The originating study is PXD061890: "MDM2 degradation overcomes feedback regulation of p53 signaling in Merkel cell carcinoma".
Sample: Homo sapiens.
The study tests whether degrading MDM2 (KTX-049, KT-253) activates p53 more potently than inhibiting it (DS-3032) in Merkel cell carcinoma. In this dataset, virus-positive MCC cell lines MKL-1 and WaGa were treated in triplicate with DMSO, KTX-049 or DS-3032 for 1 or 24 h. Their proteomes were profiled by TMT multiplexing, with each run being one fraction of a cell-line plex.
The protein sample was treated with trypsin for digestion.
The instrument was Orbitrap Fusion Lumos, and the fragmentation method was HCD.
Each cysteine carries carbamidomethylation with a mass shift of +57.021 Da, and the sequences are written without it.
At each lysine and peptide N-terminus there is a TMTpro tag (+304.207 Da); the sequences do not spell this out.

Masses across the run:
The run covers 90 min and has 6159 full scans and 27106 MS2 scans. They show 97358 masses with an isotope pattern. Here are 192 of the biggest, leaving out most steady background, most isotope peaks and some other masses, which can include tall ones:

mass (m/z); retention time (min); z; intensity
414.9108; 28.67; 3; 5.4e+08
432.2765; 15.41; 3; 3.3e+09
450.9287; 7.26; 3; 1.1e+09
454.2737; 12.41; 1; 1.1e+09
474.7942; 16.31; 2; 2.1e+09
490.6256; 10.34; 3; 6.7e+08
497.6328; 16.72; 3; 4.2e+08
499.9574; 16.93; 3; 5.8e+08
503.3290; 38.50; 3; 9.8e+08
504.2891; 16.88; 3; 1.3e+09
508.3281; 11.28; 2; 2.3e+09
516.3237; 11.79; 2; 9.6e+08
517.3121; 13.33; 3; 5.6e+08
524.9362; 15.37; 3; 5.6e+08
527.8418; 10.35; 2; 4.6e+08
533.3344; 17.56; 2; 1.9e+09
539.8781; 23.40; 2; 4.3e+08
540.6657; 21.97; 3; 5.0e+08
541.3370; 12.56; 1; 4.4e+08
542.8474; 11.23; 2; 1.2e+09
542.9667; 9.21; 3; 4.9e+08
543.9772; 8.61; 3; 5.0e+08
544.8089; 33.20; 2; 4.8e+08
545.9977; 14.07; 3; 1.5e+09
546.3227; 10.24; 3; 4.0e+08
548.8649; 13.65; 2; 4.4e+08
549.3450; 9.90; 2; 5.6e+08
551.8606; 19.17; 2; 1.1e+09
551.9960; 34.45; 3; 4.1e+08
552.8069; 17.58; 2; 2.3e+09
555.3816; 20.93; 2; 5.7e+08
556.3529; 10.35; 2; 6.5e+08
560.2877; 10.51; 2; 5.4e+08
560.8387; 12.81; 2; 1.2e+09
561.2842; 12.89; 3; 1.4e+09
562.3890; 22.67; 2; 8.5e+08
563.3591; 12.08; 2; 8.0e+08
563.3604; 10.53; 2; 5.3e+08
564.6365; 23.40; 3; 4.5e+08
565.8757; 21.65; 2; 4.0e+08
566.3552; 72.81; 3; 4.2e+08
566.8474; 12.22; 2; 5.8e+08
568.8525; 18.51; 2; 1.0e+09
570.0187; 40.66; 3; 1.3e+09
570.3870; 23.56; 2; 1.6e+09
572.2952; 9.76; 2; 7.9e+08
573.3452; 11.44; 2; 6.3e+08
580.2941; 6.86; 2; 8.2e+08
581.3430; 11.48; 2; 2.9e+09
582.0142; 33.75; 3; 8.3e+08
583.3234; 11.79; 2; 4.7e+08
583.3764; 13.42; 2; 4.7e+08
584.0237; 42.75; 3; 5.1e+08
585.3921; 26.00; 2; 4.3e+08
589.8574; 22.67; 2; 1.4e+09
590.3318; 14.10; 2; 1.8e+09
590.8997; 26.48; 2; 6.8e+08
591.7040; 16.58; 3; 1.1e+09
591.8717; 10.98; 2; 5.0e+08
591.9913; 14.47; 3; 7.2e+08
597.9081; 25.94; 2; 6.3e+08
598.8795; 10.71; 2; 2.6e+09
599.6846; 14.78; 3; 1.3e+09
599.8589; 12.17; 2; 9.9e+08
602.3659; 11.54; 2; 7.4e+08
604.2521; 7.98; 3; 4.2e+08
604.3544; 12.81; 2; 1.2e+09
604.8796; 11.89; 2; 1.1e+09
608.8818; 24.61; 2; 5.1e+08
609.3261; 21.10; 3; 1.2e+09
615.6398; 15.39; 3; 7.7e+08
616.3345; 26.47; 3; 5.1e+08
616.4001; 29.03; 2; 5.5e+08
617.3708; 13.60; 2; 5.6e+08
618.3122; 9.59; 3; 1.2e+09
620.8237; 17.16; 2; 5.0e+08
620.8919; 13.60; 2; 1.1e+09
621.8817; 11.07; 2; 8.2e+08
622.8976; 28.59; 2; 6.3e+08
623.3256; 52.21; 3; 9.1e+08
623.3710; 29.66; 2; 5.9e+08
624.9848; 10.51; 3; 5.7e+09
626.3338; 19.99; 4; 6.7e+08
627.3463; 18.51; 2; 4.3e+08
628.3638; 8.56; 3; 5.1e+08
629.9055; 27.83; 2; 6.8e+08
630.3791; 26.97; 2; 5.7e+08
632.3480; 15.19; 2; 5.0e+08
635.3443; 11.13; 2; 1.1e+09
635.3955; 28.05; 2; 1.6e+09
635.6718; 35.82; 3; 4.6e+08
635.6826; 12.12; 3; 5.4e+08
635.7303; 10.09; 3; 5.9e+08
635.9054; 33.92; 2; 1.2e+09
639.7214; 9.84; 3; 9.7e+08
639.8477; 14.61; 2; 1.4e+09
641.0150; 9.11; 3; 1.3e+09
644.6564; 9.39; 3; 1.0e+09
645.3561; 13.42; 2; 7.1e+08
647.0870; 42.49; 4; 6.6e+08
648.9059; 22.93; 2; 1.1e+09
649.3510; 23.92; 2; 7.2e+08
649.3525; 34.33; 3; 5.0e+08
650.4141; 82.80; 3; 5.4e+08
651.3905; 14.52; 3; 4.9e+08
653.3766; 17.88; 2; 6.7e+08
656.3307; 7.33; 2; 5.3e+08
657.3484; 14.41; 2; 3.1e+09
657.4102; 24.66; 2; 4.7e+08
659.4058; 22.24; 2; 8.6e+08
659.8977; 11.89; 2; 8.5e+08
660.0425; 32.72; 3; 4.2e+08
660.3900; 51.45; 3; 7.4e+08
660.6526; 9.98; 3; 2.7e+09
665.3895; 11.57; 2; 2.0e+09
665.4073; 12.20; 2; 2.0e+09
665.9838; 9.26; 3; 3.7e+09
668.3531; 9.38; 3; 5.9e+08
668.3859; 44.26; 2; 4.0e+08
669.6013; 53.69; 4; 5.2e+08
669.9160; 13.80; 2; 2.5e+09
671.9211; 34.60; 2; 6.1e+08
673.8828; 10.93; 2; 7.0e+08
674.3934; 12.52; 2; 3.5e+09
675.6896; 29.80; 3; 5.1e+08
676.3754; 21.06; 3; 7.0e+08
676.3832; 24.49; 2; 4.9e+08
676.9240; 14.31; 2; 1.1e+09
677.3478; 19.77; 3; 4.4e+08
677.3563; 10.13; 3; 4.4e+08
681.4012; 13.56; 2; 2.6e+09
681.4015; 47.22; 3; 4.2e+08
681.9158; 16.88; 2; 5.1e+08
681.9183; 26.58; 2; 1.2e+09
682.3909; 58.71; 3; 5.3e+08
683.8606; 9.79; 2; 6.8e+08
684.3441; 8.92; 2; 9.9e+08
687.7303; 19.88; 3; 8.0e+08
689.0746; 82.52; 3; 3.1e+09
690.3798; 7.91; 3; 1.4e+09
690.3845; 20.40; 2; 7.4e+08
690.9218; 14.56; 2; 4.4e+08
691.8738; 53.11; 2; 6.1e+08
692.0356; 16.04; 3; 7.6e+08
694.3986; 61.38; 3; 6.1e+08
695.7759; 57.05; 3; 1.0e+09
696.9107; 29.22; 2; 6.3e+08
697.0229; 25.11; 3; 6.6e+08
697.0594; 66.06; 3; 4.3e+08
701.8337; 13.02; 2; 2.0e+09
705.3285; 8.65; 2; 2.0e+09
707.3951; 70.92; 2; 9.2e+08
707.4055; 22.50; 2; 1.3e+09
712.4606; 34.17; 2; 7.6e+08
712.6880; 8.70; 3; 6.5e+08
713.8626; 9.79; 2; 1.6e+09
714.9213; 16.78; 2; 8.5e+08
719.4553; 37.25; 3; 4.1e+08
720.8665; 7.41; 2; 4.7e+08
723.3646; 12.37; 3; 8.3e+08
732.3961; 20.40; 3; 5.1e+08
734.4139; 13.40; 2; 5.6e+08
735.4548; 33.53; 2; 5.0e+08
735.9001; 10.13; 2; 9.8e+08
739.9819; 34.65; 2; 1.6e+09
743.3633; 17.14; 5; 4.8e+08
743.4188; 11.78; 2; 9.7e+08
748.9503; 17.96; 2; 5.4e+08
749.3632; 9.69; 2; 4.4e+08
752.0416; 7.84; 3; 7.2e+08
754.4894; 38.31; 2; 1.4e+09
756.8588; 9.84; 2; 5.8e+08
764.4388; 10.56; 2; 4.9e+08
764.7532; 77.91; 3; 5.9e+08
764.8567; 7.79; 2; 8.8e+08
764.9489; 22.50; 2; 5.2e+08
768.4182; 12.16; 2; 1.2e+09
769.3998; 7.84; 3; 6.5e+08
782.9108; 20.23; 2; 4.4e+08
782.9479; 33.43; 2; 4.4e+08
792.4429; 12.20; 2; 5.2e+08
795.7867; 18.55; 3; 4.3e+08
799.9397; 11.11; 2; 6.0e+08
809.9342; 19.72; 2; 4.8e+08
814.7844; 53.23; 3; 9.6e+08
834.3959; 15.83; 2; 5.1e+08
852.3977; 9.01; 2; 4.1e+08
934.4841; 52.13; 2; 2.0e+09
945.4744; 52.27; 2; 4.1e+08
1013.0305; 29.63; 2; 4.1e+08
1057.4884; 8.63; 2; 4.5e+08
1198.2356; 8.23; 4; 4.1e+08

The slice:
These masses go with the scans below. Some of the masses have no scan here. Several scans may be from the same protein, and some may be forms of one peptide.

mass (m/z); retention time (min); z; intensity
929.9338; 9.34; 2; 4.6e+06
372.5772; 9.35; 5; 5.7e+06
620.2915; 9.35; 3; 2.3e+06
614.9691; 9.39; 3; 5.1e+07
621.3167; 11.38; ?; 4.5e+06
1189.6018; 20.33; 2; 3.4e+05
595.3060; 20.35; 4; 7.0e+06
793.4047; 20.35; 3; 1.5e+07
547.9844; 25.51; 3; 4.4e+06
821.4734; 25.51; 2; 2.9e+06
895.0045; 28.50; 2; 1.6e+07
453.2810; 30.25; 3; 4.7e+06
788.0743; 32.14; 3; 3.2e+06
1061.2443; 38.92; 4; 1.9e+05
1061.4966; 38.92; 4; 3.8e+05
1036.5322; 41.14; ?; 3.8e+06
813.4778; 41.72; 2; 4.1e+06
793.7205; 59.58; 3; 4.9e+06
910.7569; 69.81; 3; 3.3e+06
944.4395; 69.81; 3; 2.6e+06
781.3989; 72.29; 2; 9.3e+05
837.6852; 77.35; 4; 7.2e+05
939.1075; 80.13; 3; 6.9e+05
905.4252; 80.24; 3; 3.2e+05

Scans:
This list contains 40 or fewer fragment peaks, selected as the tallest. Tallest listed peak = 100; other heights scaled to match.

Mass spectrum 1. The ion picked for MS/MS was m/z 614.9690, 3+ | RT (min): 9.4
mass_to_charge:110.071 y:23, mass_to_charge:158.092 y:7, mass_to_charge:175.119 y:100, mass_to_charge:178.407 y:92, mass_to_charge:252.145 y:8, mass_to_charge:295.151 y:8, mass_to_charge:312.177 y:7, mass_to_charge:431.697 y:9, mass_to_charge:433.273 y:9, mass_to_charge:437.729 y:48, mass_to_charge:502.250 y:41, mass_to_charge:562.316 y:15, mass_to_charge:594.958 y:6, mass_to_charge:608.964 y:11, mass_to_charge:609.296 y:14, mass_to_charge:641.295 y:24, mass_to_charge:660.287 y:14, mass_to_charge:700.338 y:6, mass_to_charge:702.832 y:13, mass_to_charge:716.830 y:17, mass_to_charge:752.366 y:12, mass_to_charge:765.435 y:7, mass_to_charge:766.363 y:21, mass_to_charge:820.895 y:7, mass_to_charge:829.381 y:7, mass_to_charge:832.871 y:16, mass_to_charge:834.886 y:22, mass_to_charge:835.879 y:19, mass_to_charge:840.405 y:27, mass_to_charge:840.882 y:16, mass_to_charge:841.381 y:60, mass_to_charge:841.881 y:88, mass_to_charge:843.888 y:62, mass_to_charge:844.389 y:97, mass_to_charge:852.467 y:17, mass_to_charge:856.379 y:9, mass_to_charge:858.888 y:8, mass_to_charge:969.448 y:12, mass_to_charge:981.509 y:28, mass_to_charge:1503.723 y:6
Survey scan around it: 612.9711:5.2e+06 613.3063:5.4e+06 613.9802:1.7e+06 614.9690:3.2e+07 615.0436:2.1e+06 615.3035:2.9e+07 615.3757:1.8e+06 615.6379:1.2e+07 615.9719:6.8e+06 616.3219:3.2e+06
Annotation: 110.07 (imm H), 158.09 (y1-NH3), 175.12 (y1), 295.15 (y2-NH3), 312.18 (y2), 433.27 (b1), 502.25 (y9²⁺), 562.32 (b2), 608.96 (p-H2O³⁺), 609.30 (p-NH3³⁺), 641.30 (y11²⁺), 765.44 (y7), 834.89 (b12²⁺), 840.41 (b4), 852.47 (y8)
Putative IDs:
1. QEYDESGPSIVHR + a sodium ion in place of a proton (+21.982 Da) (site open), probability 90%

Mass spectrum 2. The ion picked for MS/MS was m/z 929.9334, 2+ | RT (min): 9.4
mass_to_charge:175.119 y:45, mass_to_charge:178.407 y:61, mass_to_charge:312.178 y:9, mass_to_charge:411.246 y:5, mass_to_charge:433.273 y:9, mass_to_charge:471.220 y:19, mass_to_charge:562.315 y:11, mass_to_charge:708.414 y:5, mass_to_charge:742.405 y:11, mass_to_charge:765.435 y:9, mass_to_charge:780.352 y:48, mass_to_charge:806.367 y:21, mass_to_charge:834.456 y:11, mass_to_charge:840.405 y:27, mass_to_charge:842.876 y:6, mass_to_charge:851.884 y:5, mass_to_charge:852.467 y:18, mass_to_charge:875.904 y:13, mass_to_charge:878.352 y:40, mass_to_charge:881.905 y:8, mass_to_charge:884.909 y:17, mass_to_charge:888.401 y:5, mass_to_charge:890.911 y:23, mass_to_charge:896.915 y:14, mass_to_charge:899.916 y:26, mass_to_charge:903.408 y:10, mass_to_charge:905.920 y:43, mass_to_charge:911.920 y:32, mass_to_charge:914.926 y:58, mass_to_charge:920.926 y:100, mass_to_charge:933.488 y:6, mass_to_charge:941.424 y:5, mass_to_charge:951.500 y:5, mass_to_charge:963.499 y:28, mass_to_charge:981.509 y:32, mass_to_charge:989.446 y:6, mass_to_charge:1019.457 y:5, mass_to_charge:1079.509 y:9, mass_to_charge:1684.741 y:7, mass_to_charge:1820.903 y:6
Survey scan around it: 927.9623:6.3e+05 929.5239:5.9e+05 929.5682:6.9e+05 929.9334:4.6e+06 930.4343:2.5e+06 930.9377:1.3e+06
Against scan 1, the neutral mass is about 15.97 Da heavier. Recurring here: that scan's b1, b2, y1, y2, y7 and y8. Moved by the same mass, divided by the ion's charge: that scan's b12²⁺ to 842.88.
Annotation: 175.12 (y1), 312.18 (y2), 411.25 (y3), 433.27 (b1), 562.32 (b2), 708.41 (y6), 765.44 (y7), 834.46 (y8-H2O), 842.88 (b12²⁺), 852.47 (y8), 878.35 (b4), 920.93 (p-H2O²⁺), 963.50 (y9-H2O), 981.51 (y9), 1684.74 (b12)
Putative IDs:
1. QEYDESGPSIVHR + a calcium ion in place of two protons (+37.947 Da) (site open), probability 90%

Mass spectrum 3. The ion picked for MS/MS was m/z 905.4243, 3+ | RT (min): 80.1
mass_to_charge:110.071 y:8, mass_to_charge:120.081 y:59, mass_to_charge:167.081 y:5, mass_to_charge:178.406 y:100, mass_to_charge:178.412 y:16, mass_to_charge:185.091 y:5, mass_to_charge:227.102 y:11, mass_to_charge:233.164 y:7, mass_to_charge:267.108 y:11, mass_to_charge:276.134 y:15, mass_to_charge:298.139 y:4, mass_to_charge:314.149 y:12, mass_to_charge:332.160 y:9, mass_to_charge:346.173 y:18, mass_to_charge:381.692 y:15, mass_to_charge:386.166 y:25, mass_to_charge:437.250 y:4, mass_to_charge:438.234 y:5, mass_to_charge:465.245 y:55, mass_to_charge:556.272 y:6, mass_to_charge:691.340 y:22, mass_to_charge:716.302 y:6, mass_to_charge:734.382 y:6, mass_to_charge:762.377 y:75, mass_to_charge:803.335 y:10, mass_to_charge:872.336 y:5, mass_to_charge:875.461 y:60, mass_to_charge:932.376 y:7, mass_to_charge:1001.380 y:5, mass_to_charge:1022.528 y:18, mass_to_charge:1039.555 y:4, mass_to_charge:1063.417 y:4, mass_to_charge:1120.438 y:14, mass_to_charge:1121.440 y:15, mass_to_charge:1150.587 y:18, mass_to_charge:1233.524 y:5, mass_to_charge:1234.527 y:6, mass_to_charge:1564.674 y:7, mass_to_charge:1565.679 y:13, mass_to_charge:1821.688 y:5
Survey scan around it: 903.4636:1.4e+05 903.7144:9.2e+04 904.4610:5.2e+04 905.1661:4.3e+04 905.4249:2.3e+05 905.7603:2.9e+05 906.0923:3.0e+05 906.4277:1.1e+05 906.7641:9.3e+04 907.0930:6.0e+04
Annotation: 110.07 (imm H), 120.08 (imm F), 167.08 (int PS-H2O), 185.09 (int PS), 227.10 (int PE), 267.11 (int HE), 276.13 (int FQ), 298.14 (int PEA), 314.15 (int PSF-H2O), 332.16 (int PSF), 386.17 (y3), 437.25 (a1), 465.25 (b1), 556.27 (y5), 691.34 (b3), 716.30 (y6), 734.38 (a4), 762.38 (b4), 803.34 (y7), 875.46 (b5), 932.38 (y8), 1022.53 (b6), 1063.42 (y9), 1120.44 (y10), 1121.44 (y10+i), 1150.59 (b7), 1233.52 (y11), 1234.53 (y11+i), 1564.67 (y14)
Putative IDs:
1. CPEALFQPSFLGMESCGIHET, probability 99%

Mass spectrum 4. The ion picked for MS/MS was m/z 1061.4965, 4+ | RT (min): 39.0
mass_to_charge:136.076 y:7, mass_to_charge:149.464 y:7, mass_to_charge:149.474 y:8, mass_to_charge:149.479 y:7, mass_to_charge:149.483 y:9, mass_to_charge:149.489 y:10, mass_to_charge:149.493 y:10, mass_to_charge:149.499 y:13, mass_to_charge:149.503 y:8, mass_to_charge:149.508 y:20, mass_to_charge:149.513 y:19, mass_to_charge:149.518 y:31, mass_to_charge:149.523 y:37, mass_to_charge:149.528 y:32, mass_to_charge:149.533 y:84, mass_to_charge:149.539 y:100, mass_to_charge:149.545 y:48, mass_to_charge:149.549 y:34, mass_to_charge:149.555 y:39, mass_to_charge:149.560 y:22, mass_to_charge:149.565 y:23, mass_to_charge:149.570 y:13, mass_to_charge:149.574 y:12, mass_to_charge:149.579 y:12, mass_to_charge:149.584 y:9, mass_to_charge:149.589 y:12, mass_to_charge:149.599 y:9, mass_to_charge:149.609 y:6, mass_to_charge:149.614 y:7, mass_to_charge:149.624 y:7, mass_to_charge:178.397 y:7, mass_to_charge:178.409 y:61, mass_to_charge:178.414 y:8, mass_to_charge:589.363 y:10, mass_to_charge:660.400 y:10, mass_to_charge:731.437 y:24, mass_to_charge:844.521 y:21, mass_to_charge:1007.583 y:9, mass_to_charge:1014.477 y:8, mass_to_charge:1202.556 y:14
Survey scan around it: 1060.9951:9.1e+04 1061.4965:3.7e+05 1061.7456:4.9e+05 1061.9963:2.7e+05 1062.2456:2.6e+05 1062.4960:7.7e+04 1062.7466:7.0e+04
Annotation: 136.08 (imm Y), 589.36 (b3), 660.40 (b4), 731.44 (b5), 844.52 (b6), 1007.58 (b7), 1014.48 (y9), 1202.56 (y11)
Putative IDs:
1. VGQAALYGCGCWAENTGAHNPYSTAVSTSGCGEHLVR via the M+1 peak, probability 60%
2. none of these, probability 40%

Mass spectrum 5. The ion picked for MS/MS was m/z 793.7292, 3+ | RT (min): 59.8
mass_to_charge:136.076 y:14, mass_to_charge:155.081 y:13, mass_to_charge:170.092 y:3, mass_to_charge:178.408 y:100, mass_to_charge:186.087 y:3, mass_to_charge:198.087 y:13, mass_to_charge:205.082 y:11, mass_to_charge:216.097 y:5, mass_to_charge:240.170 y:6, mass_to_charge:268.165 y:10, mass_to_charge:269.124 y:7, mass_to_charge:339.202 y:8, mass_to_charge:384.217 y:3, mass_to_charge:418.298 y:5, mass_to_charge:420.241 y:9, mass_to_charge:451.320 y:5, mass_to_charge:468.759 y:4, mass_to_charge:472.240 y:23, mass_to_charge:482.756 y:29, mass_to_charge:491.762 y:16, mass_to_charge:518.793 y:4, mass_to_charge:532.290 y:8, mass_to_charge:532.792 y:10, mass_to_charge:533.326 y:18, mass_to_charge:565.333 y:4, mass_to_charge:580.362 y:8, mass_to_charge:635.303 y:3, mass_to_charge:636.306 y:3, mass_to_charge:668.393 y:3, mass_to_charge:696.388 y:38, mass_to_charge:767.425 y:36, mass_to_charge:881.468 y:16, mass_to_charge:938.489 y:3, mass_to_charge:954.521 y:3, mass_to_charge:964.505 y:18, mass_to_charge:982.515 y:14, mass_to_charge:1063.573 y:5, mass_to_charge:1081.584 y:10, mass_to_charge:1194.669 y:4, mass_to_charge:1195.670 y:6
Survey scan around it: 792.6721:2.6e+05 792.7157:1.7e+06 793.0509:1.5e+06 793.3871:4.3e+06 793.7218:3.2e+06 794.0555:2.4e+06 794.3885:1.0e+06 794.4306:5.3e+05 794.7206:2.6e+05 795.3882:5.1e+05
Annotation: 136.08 (imm Y), 155.08 (int PG), 186.09 (int AN), 198.09 (int NT-H2O), 205.08 (y2), 216.10 (int NT), 268.17 (int PGI), 339.20 (int PGIA), 420.24 (b1), 472.24 (y5), 533.33 (b2), 635.30 (y6), 668.39 (a3), 696.39 (b3), 767.43 (b4), 881.47 (b5), 954.52 (a6), 964.51 (b6-H2O), 982.52 (b6), 1063.57 (b7-H2O), 1081.58 (b7), 1194.67 (b8)
Putative IDs:
1. DLYANTVLSGGTTM[+15.9949]YPGIAD, probability 99%

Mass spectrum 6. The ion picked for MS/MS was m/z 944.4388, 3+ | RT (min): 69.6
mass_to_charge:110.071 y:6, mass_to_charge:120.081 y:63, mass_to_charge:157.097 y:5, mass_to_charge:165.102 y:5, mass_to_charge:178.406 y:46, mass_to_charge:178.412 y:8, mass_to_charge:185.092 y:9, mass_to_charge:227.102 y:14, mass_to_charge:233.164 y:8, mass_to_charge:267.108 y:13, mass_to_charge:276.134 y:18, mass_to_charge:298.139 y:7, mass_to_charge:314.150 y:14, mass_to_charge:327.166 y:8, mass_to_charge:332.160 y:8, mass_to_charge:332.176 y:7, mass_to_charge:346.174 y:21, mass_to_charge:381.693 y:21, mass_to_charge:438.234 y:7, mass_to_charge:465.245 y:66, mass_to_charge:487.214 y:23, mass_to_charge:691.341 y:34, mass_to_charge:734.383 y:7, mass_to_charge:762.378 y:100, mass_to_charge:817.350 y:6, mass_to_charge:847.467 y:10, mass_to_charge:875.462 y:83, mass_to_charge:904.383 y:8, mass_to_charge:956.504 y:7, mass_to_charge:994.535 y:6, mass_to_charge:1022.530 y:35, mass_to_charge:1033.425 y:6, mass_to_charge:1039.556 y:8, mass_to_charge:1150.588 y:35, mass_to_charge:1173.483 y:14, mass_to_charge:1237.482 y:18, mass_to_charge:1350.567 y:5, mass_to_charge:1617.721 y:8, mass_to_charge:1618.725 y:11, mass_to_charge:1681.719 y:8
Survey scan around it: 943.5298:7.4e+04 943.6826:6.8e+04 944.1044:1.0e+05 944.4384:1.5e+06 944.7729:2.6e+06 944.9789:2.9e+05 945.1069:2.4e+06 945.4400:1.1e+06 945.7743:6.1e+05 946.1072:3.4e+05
Relative to scan 3, this peptide measures about 117.04 Da heavier. The peaks in common include scan 3's b1, b3, b4, b5, b6 and b7. Shifted by that mass: scan 3's y10 to 1237.48 (y11 here), y11 to 1350.57 (y12 here), y14 to 1681.72 (y15 here).
Annotation: 110.07 (imm H), 120.08 (imm F), 157.10 (int PS-CO), 185.09 (int PS), 227.10 (int PE), 267.11 (int HE), 276.13 (int FQ), 298.14 (int PEA), 314.15 (int PSF-H2O), 332.16 (int PSF), 465.25 (b1), 487.21 (y4), 691.34 (b3), 734.38 (a4), 762.38 (b4), 817.35 (y7), 847.47 (a5), 875.46 (b5), 904.38 (y8), 994.54 (a6), 1022.53 (b6), 1033.43 (y9), 1150.59 (b7), 1173.48 (y11-CH4SO), 1237.48 (y11), 1350.57 (y12), 1617.72 (y15-CH4SO), 1618.73 (y15-CH4SO+i), 1681.72 (y15)
Putative IDs:
1. CPEALFQPSFLGM[+15.9949]ESCGIHETT, probability 99%

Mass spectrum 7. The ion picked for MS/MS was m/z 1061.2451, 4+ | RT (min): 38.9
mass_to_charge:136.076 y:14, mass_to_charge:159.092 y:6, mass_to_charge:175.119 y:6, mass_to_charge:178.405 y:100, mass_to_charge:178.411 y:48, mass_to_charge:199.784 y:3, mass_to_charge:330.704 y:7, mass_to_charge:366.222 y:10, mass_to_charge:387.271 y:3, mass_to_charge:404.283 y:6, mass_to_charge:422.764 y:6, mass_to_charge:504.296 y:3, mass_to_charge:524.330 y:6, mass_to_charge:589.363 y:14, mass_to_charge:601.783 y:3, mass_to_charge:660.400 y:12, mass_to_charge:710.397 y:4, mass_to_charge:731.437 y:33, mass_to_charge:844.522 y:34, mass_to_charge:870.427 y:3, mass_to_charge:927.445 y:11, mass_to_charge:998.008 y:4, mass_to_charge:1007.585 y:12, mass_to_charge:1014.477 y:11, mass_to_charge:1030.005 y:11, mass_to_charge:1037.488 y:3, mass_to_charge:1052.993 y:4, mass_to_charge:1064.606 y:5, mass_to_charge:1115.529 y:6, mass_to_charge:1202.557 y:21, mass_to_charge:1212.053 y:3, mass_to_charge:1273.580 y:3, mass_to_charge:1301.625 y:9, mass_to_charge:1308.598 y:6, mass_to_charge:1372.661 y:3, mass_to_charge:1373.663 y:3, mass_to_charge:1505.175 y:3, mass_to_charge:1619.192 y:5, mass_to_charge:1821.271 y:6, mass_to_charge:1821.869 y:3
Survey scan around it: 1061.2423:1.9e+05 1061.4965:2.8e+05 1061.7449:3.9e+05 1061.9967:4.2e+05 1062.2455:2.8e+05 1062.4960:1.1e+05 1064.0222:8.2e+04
Annotation: 136.08 (imm Y), 159.09 (imm W), 175.12 (y1), 387.27 (y3), 404.28 (b1), 524.33 (y4), 589.36 (b3), 601.78 (y11²⁺), 660.40 (b4), 710.40 (y6), 731.44 (b5), 844.52 (b6), 870.43 (y7), 927.45 (y8), 1007.59 (b7), 1014.48 (y9), 1064.61 (b8), 1115.53 (y10), 1202.56 (y11), 1301.63 (y12), 1372.66 (y13), 1373.66 (y13+i)
Putative IDs:
1. VGQAALYGCGCWAENTGAHNPYSTAVSTSGCGEHLVR, probability 99%

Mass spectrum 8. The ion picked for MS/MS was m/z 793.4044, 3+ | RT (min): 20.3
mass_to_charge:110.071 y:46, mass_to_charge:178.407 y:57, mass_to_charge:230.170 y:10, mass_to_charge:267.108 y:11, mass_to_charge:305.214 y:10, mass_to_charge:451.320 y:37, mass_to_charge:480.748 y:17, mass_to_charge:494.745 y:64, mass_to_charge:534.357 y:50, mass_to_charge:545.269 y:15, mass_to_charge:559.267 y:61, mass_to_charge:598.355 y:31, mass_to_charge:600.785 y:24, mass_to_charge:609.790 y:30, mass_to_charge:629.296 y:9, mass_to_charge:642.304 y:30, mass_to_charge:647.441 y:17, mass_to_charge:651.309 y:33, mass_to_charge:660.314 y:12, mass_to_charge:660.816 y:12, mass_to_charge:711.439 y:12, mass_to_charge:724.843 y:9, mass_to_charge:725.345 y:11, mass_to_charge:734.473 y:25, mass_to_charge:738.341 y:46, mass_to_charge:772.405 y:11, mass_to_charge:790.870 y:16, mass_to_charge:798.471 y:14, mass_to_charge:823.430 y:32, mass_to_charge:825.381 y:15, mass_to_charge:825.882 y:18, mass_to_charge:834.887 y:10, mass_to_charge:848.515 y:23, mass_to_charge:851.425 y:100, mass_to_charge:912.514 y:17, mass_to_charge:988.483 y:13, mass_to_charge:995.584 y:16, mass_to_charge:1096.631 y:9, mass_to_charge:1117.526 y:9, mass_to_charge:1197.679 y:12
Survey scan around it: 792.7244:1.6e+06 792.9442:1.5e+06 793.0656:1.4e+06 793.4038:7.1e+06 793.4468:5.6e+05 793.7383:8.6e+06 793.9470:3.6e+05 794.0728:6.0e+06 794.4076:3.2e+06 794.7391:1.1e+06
Annotation: 110.07 (imm H), 267.11 (int HE), 305.21 (cleaved tag), 451.32 (y1), 494.75 (b6²⁺), 534.36 (y2-CH4SO), 559.27 (b7²⁺), 598.36 (y2), 600.79 (b8-H2O²⁺), 609.79 (b8²⁺), 647.44 (y3-CH4SO), 651.31 (b9-H2O²⁺), 660.31 (b9²⁺), 660.82 (b9²⁺+i), 711.44 (y3), 724.84 (b10-H2O²⁺), 725.35 (b10-H2O²⁺+i), 734.47 (y4-CH4SO), 738.34 (b4), 790.87 (b11²⁺), 798.47 (y4), 823.43 (a5), 825.38 (b12-H2O²⁺), 825.88 (b12-H2O²⁺+i), 848.52 (y5-CH4SO), 851.43 (b5), 912.51 (y5), 988.48 (b6), 995.58 (y6-CH4SO), 1096.63 (y7-CH4SO), 1117.53 (b7), 1197.68 (y8-CH4SO)
Putative IDs:
1. ESCGIHETTFNSIM[+15.9949]K, probability 99%

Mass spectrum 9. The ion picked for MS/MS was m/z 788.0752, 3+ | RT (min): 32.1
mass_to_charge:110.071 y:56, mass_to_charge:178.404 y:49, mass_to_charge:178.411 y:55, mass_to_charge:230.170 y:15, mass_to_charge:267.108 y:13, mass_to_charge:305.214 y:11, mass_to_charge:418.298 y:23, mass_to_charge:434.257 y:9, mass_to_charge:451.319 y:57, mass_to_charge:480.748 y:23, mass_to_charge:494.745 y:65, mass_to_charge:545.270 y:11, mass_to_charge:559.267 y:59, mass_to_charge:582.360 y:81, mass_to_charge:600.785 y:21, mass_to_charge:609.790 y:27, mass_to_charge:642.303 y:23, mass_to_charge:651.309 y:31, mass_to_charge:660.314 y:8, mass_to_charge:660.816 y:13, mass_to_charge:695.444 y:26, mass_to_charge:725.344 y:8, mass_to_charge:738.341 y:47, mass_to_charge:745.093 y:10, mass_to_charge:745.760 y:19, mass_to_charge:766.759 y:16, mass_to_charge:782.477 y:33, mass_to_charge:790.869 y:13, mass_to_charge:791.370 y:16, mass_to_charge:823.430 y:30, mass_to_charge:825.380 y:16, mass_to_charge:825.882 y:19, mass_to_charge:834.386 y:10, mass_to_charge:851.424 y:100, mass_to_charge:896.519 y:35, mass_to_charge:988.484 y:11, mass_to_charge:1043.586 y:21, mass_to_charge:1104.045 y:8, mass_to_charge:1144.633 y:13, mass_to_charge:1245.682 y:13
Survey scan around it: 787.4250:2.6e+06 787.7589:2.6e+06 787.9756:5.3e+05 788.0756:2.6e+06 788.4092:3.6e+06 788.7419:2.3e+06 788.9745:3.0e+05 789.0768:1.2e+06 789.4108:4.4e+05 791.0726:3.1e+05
Against scan 8, the neutral mass is about 15.99 Da lighter. The peaks in common include scan 8's b5, b6, b6²⁺, b7²⁺, b8²⁺, b9²⁺, b11²⁺ and y1. Moved by the same mass: scan 8's y2 to 582.36, y3 to 695.44, y4 to 782.48, y5 to 896.52.
Annotation: 110.07 (imm H), 267.11 (int HE), 305.21 (cleaved tag), 434.26 (b1), 451.32 (y1), 494.75 (b6²⁺), 559.27 (b7²⁺), 582.36 (y2), 600.79 (b8-H2O²⁺), 609.79 (b8²⁺), 651.31 (b9-H2O²⁺), 660.31 (b9²⁺), 660.82 (b9²⁺+i), 695.44 (y3), 738.34 (b4), 782.48 (y4), 790.87 (b11²⁺), 791.37 (b11²⁺+i), 823.43 (a5), 825.38 (b12-H2O²⁺), 825.88 (b12-H2O²⁺+i), 834.39 (b12²⁺), 851.42 (b5), 896.52 (y5), 988.48 (b6), 1043.59 (y6), 1144.63 (y7), 1245.68 (y8)
Putative IDs:
1. ESCGIHETTFNSIMK, probability 99%

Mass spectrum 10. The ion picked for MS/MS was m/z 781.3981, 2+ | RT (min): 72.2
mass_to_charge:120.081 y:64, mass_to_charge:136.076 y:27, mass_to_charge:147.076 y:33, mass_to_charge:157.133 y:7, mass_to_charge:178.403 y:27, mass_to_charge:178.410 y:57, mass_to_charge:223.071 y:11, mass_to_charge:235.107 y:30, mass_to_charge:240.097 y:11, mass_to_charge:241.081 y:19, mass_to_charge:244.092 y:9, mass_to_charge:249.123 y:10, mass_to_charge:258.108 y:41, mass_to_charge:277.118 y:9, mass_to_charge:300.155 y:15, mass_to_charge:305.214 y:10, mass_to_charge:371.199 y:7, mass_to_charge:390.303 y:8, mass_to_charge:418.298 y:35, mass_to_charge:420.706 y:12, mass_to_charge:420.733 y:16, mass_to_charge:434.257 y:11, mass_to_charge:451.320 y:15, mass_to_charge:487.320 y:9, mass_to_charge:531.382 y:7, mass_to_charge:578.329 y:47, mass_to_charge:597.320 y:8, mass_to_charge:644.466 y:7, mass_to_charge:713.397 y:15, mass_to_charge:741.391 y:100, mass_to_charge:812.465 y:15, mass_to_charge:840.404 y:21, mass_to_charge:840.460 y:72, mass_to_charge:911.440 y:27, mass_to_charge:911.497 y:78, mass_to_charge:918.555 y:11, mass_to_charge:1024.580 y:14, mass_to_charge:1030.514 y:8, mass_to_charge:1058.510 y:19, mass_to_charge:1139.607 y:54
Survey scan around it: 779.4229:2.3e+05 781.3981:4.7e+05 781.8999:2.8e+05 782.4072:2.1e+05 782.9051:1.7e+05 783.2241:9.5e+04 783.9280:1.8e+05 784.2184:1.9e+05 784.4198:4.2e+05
Annotation: 120.08 (imm F), 136.08 (imm Y), 147.08 (y1), 249.12 (int FE-CO), 258.11 (y2-H2O), 277.12 (int FE), 300.16 (int ALD), 305.21 (cleaved tag), 390.30 (a1), 418.30 (b1), 578.33 (b2), 713.40 (a3), 741.39 (b3), 812.47 (a4), 840.46 (b4), 911.50 (b5), 1024.58 (b6), 1139.61 (b7)
Putative IDs:
1. LCYVALDFEQ, probability 99%

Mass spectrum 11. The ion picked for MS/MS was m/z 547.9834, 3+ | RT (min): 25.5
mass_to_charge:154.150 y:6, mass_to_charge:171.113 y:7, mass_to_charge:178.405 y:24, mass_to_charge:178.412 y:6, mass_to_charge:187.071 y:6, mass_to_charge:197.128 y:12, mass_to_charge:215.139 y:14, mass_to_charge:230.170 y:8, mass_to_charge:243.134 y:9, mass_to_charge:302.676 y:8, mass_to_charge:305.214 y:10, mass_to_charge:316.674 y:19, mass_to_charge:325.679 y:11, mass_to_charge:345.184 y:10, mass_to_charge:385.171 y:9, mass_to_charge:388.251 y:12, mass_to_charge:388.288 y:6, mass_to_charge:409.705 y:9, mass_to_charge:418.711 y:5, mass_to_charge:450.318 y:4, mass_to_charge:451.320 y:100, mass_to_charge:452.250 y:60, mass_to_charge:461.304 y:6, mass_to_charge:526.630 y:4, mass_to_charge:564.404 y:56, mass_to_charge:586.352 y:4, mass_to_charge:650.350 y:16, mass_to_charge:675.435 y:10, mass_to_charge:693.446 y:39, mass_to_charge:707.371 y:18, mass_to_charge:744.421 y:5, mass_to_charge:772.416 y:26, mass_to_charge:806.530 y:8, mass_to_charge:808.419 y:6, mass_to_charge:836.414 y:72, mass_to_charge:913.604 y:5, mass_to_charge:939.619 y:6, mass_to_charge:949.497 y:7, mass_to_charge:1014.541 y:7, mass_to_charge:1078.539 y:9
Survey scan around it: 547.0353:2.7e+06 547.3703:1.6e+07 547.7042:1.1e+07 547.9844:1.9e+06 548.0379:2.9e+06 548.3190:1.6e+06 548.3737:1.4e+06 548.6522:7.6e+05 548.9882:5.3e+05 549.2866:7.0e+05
Annotation: 187.07 (int GE), 215.14 (int EI-CO), 243.13 (int EI), 305.21 (cleaved tag), 385.17 (int PTGE), 451.32 (y1), 452.25 (b1), 564.40 (y2), 586.35 (b3-CH4SO), 650.35 (b3), 675.44 (y3-H2O), 693.45 (y3), 707.37 (b4), 772.42 (b5-CH4SO), 806.53 (y4), 808.42 (a5), 836.41 (b5), 949.50 (b6), 1014.54 (b7-CH4SO), 1078.54 (b7)
Putative IDs:
1. M[+15.9949]PTGEIEIK, probability 99%

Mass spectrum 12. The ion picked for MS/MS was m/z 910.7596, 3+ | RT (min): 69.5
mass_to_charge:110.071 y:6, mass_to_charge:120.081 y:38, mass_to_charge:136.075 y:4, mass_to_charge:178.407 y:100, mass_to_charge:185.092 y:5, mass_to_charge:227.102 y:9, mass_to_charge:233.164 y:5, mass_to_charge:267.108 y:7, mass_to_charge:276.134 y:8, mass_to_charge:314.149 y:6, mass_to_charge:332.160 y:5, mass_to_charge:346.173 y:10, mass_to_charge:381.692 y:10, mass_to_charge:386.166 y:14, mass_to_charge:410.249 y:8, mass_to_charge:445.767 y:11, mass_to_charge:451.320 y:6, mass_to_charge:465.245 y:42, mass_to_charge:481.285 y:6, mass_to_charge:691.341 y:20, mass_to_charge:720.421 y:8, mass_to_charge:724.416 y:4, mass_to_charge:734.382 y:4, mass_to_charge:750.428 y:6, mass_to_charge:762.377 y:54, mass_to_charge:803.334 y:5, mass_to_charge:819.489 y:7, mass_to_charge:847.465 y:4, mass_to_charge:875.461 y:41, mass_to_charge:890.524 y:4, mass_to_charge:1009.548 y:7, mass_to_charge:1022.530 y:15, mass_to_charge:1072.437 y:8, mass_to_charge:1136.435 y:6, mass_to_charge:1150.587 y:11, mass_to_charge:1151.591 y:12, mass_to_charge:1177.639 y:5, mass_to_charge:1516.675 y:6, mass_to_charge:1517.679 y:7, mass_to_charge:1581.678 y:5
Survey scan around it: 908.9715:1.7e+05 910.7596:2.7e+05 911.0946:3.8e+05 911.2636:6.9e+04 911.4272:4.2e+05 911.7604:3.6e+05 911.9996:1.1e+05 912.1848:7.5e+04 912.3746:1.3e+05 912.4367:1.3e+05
Compared with scan 3, the neutral mass is about 16.01 Da heavier. The peaks in common include that scan's b1, b3, b4, b5, b6, b7, y3 and y7. Moved by the same mass: scan 3's y10 to 1136.44.
Annotation: 110.07 (imm H), 120.08 (imm F), 185.09 (int PS), 227.10 (int PE), 267.11 (int HE), 276.13 (int FQ), 314.15 (int PSF-H2O), 332.16 (int PSF), 386.17 (y3), 465.25 (b1), 691.34 (b3), 734.38 (a4), 762.38 (b4), 803.33 (y7), 847.47 (a5), 875.46 (b5), 1022.53 (b6), 1072.44 (y10-CH4SO), 1136.44 (y10), 1150.59 (b7), 1151.59 (b7+i), 1516.68 (y14-CH4SO), 1517.68 (y14-CH4SO+i)
Putative IDs:
1. CPEALFQPSFLGM[+15.9949]ESCGIHET, probability 90%

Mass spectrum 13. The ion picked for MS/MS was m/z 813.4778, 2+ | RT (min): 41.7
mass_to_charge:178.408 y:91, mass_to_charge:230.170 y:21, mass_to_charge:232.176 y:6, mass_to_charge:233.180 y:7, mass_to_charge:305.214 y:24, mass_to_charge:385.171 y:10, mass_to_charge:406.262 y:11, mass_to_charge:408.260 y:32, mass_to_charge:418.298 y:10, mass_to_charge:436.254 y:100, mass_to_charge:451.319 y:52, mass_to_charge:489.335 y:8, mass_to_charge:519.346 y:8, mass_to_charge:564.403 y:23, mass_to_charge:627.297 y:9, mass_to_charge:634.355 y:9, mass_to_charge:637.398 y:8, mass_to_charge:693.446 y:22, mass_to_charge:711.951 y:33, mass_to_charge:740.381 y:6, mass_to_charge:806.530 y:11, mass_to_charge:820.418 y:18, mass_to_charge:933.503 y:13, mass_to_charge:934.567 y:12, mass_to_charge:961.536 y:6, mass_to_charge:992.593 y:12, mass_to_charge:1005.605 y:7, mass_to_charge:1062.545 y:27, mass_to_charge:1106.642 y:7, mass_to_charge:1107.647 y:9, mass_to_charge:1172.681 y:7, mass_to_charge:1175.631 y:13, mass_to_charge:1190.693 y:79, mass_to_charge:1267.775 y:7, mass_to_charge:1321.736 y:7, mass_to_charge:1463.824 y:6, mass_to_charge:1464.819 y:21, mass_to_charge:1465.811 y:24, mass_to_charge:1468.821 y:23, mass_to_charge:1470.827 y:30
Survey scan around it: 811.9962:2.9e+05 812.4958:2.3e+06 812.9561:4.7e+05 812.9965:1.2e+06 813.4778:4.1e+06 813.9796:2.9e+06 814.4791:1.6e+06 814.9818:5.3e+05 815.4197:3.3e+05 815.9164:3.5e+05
Relative to scan 11, this peptide measures about 15.99 Da lighter. Shared peaks include scan 11's y1, y2, y3 and y4. Shifted by that mass: scan 11's b1 to 436.25, b3 to 634.36, b5 to 820.42, b6 to 933.50, b7 to 1062.55.
Annotation: 305.21 (cleaved tag), 385.17 (int PTGE), 408.26 (a1), 436.25 (b1), 451.32 (y1), 564.40 (y2), 627.30 (int PTGEIE), 634.36 (b3), 693.45 (y3), 806.53 (y4), 820.42 (b5), 933.50 (b6), 992.59 (y6), 1062.55 (b7), 1172.68 (y8-H2O), 1175.63 (b8), 1190.69 (y8)
Putative IDs:
1. MPTGEIEIK, probability 99%

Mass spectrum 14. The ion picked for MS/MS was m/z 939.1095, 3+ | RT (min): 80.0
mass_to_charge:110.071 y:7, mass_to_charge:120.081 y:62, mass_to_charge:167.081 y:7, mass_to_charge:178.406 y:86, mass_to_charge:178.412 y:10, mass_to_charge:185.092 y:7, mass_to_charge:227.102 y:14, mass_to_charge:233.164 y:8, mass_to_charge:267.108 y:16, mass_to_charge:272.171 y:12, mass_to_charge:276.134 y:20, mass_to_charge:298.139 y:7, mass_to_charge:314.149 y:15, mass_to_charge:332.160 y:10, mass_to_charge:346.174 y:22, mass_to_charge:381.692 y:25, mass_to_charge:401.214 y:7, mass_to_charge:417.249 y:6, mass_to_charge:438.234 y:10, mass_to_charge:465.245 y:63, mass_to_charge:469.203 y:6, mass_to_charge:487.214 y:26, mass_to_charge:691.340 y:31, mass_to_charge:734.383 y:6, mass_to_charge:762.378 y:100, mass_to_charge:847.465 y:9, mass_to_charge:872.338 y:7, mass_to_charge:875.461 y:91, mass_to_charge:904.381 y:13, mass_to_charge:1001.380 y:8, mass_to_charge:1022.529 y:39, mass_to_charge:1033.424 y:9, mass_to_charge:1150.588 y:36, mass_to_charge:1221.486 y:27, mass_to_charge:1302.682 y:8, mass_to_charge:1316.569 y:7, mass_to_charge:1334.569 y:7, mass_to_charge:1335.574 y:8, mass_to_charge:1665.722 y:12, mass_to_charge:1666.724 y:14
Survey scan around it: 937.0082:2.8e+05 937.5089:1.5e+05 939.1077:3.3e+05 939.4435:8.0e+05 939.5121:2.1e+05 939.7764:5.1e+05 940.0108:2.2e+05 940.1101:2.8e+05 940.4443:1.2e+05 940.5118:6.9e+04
Against scan 6, this peptide measures about 15.99 Da lighter. Shared peaks include that scan's b3, b4, b5, b6, b7, y4, y8 and y9. Moved by the same mass: scan 6's y11 to 1221.49, y12 to 1334.57, y15 to 1665.72.
Annotation: 110.07 (imm H), 120.08 (imm F), 167.08 (int PS-H2O), 185.09 (int PS), 227.10 (int PE), 267.11 (int HE), 276.13 (int FQ), 298.14 (int PEA), 314.15 (int PSF-H2O), 332.16 (int PSF), 465.25 (b1), 469.20 (y4-H2O), 487.21 (y4), 691.34 (b3), 734.38 (a4), 762.38 (b4), 847.47 (a5), 875.46 (b5), 904.38 (y8), 1022.53 (b6), 1033.42 (y9), 1150.59 (b7), 1221.49 (y11), 1316.57 (y12-H2O), 1334.57 (y12), 1335.57 (y12+i), 1665.72 (y15), 1666.72 (y15+i)
Putative IDs:
1. CPEALFQPSFLGMESCGIHETT, probability 99%

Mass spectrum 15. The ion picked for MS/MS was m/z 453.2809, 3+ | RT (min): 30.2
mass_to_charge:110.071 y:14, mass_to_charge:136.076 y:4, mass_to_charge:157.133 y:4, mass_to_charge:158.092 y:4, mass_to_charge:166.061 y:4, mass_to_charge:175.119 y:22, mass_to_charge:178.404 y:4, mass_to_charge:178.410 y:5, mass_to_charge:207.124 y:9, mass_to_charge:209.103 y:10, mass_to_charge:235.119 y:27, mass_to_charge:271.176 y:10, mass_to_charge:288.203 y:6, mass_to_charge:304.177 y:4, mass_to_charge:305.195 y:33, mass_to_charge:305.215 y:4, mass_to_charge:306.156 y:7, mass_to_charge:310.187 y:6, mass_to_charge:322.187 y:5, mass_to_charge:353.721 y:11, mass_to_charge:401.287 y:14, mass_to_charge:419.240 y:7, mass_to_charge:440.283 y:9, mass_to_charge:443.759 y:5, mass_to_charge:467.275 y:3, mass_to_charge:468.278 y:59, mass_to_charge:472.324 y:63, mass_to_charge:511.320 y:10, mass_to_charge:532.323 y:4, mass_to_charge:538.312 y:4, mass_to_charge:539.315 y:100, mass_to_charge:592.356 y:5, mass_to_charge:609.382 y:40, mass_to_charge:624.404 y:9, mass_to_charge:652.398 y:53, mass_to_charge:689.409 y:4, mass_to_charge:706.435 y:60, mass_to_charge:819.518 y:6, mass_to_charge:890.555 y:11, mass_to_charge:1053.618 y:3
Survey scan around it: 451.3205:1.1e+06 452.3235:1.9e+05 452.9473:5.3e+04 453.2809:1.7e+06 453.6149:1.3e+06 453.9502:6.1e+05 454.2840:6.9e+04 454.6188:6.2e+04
Annotation: 110.07 (imm H), 136.08 (imm Y), 158.09 (y1-NH3), 175.12 (y1), 207.12 (int PH-CO), 209.10 (int HA), 235.12 (int PH), 271.18 (y2-NH3), 288.20 (y2), 305.20 (y5²⁺), 305.22 (cleaved tag), 306.16 (int PHA), 322.19 (int HAI), 353.72 (y6²⁺), 401.29 (y3), 419.24 (int ALPH), 440.28 (a1), 443.76 (b5²⁺), 468.28 (b1), 472.32 (y4), 511.32 (a2), 532.32 (int PHAIL), 539.32 (b2), 592.36 (b8²⁺), 609.38 (y5), 624.40 (a3), 652.40 (b3), 689.41 (y6-NH3), 706.44 (y6), 819.52 (y7), 890.56 (y8)
Putative IDs:
1. YALPHAILR, probability 99%

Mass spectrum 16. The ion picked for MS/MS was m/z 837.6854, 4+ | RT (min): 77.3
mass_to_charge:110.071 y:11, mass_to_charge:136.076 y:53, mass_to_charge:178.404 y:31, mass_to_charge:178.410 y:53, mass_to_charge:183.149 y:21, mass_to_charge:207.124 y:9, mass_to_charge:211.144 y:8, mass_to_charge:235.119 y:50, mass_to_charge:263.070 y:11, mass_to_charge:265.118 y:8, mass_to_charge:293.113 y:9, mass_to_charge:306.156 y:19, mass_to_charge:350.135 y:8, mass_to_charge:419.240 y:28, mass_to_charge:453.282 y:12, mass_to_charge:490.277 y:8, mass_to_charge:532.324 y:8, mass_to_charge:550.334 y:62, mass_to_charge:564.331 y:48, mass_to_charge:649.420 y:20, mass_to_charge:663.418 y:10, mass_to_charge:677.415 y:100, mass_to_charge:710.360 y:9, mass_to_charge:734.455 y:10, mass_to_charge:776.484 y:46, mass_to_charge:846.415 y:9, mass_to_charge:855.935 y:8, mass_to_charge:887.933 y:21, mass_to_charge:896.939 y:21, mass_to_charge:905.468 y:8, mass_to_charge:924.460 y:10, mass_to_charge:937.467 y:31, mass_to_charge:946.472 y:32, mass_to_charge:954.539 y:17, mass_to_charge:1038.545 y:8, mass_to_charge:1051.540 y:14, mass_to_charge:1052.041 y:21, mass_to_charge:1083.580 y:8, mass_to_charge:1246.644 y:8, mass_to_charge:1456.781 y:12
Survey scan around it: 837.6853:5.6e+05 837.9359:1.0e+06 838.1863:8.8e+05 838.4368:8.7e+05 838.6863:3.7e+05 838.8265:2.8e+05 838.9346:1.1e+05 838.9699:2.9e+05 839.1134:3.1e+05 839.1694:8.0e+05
Annotation: 110.07 (imm H), 136.08 (imm Y), 183.15 (int PI-CO), 207.12 (int PH-CO), 211.14 (int PI), 235.12 (int PH), 263.07 (int M[+15.9949]D), 265.12 (int YE-CO), 293.11 (int YE), 306.16 (int PHA), 350.14 (int YEG), 419.24 (int ALPH), 453.28 (y4), 550.33 (y5), 564.33 (b3), 649.42 (a4), 663.42 (y6), 677.42 (b4), 734.46 (y7), 776.48 (b5), 846.42 (b14²⁺), 887.93 (b15-H2O²⁺), 896.94 (b15²⁺), 937.47 (b16-H2O²⁺), 946.47 (b16²⁺), 954.54 (y9), 1038.55 (b7), 1051.54 (b18²⁺), 1052.04 (b18²⁺+i), 1083.58 (y10), 1246.64 (y11), 1456.78 (y13)
Putative IDs:
1. TTGIVM[+15.9949]DSGDGVTHTVPIYEGYALPHAIL, probability 98%

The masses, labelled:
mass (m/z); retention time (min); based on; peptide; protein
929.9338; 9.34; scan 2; QEYDESGPSIVHR + a calcium ion in place of two protons (+37.947 Da) (site open); ACTB (or a close relative)
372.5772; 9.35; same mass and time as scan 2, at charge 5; QEYDESGPSIVHR plus a calcium ion in place of two protons (+37.947 Da), site not determined; ACTB (or a close relative)
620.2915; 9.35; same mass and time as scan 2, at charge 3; QEYDESGPSIVHR and a calcium ion in place of two protons (+37.947 Da), position not fixed by the fragments; ACTB (or a close relative)
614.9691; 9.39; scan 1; QEYDESGPSIVHR, carrying a sodium ion in place of a proton (+21.982 Da) at an undetermined site; ACTB (or a close relative)
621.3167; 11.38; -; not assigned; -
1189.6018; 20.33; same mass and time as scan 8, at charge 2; ESCGIHETTFNSIM[+15.9949]K; ACTB (or a close relative)
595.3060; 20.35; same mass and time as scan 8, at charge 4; ESCGIHETTFNSIM[+15.9949]K; ACTB (or a close relative)
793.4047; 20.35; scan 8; ESCGIHETTFNSIM[+15.9949]K; ACTB (or a close relative)
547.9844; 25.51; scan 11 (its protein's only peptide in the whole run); M[+15.9949]PTGEIEIK; DARS2 (rests on one peptide)
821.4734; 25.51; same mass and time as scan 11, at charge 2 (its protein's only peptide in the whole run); M[+15.9949]PTGEIEIK; DARS2 (rests on one peptide)
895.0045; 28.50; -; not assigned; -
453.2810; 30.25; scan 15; YALPHAILR; ACTB (or a close relative)
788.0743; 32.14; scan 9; ESCGIHETTFNSIMK; ACTB (or a close relative)
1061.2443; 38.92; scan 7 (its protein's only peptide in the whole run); VGQAALYGCGCWAENTGAHNPYSTAVSTSGCGEHLVR; TASP1 (rests on one peptide)
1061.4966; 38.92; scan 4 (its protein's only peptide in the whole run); VGQAALYGCGCWAENTGAHNPYSTAVSTSGCGEHLVR via the M+1 peak (uncertain); TASP1, if the peptide is right (rests on one peptide)
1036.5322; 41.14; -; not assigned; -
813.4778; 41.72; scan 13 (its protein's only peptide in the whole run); MPTGEIEIK; DARS2 (rests on one peptide)
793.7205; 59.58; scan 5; DLYANTVLSGGTTM[+15.9949]YPGIAD; ACTB (or a close relative)
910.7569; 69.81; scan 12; CPEALFQPSFLGM[+15.9949]ESCGIHET; ACTB (or a close relative)
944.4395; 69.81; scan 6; CPEALFQPSFLGM[+15.9949]ESCGIHETT; ACTB (or a close relative)
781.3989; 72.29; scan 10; LCYVALDFEQ; ACTB (or a close relative)
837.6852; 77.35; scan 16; TTGIVM[+15.9949]DSGDGVTHTVPIYEGYALPHAIL; ACTB (or a close relative)
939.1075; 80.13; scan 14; CPEALFQPSFLGMESCGIHETT; ACTB (or a close relative)
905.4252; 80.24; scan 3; CPEALFQPSFLGMESCGIHET; ACTB (or a close relative)

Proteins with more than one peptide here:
- Scans 1, 2, 3, 5, 6, 8, 9, 10, 12, 14, 15 and 16: 8 peptides of Actin, cytoplasmic 1 (ACTB, P60709). These scans cover residues 148-177, 216-225, 257-284, 292-311 and 360-372 of its 375 residues. Each could also come from a close relative.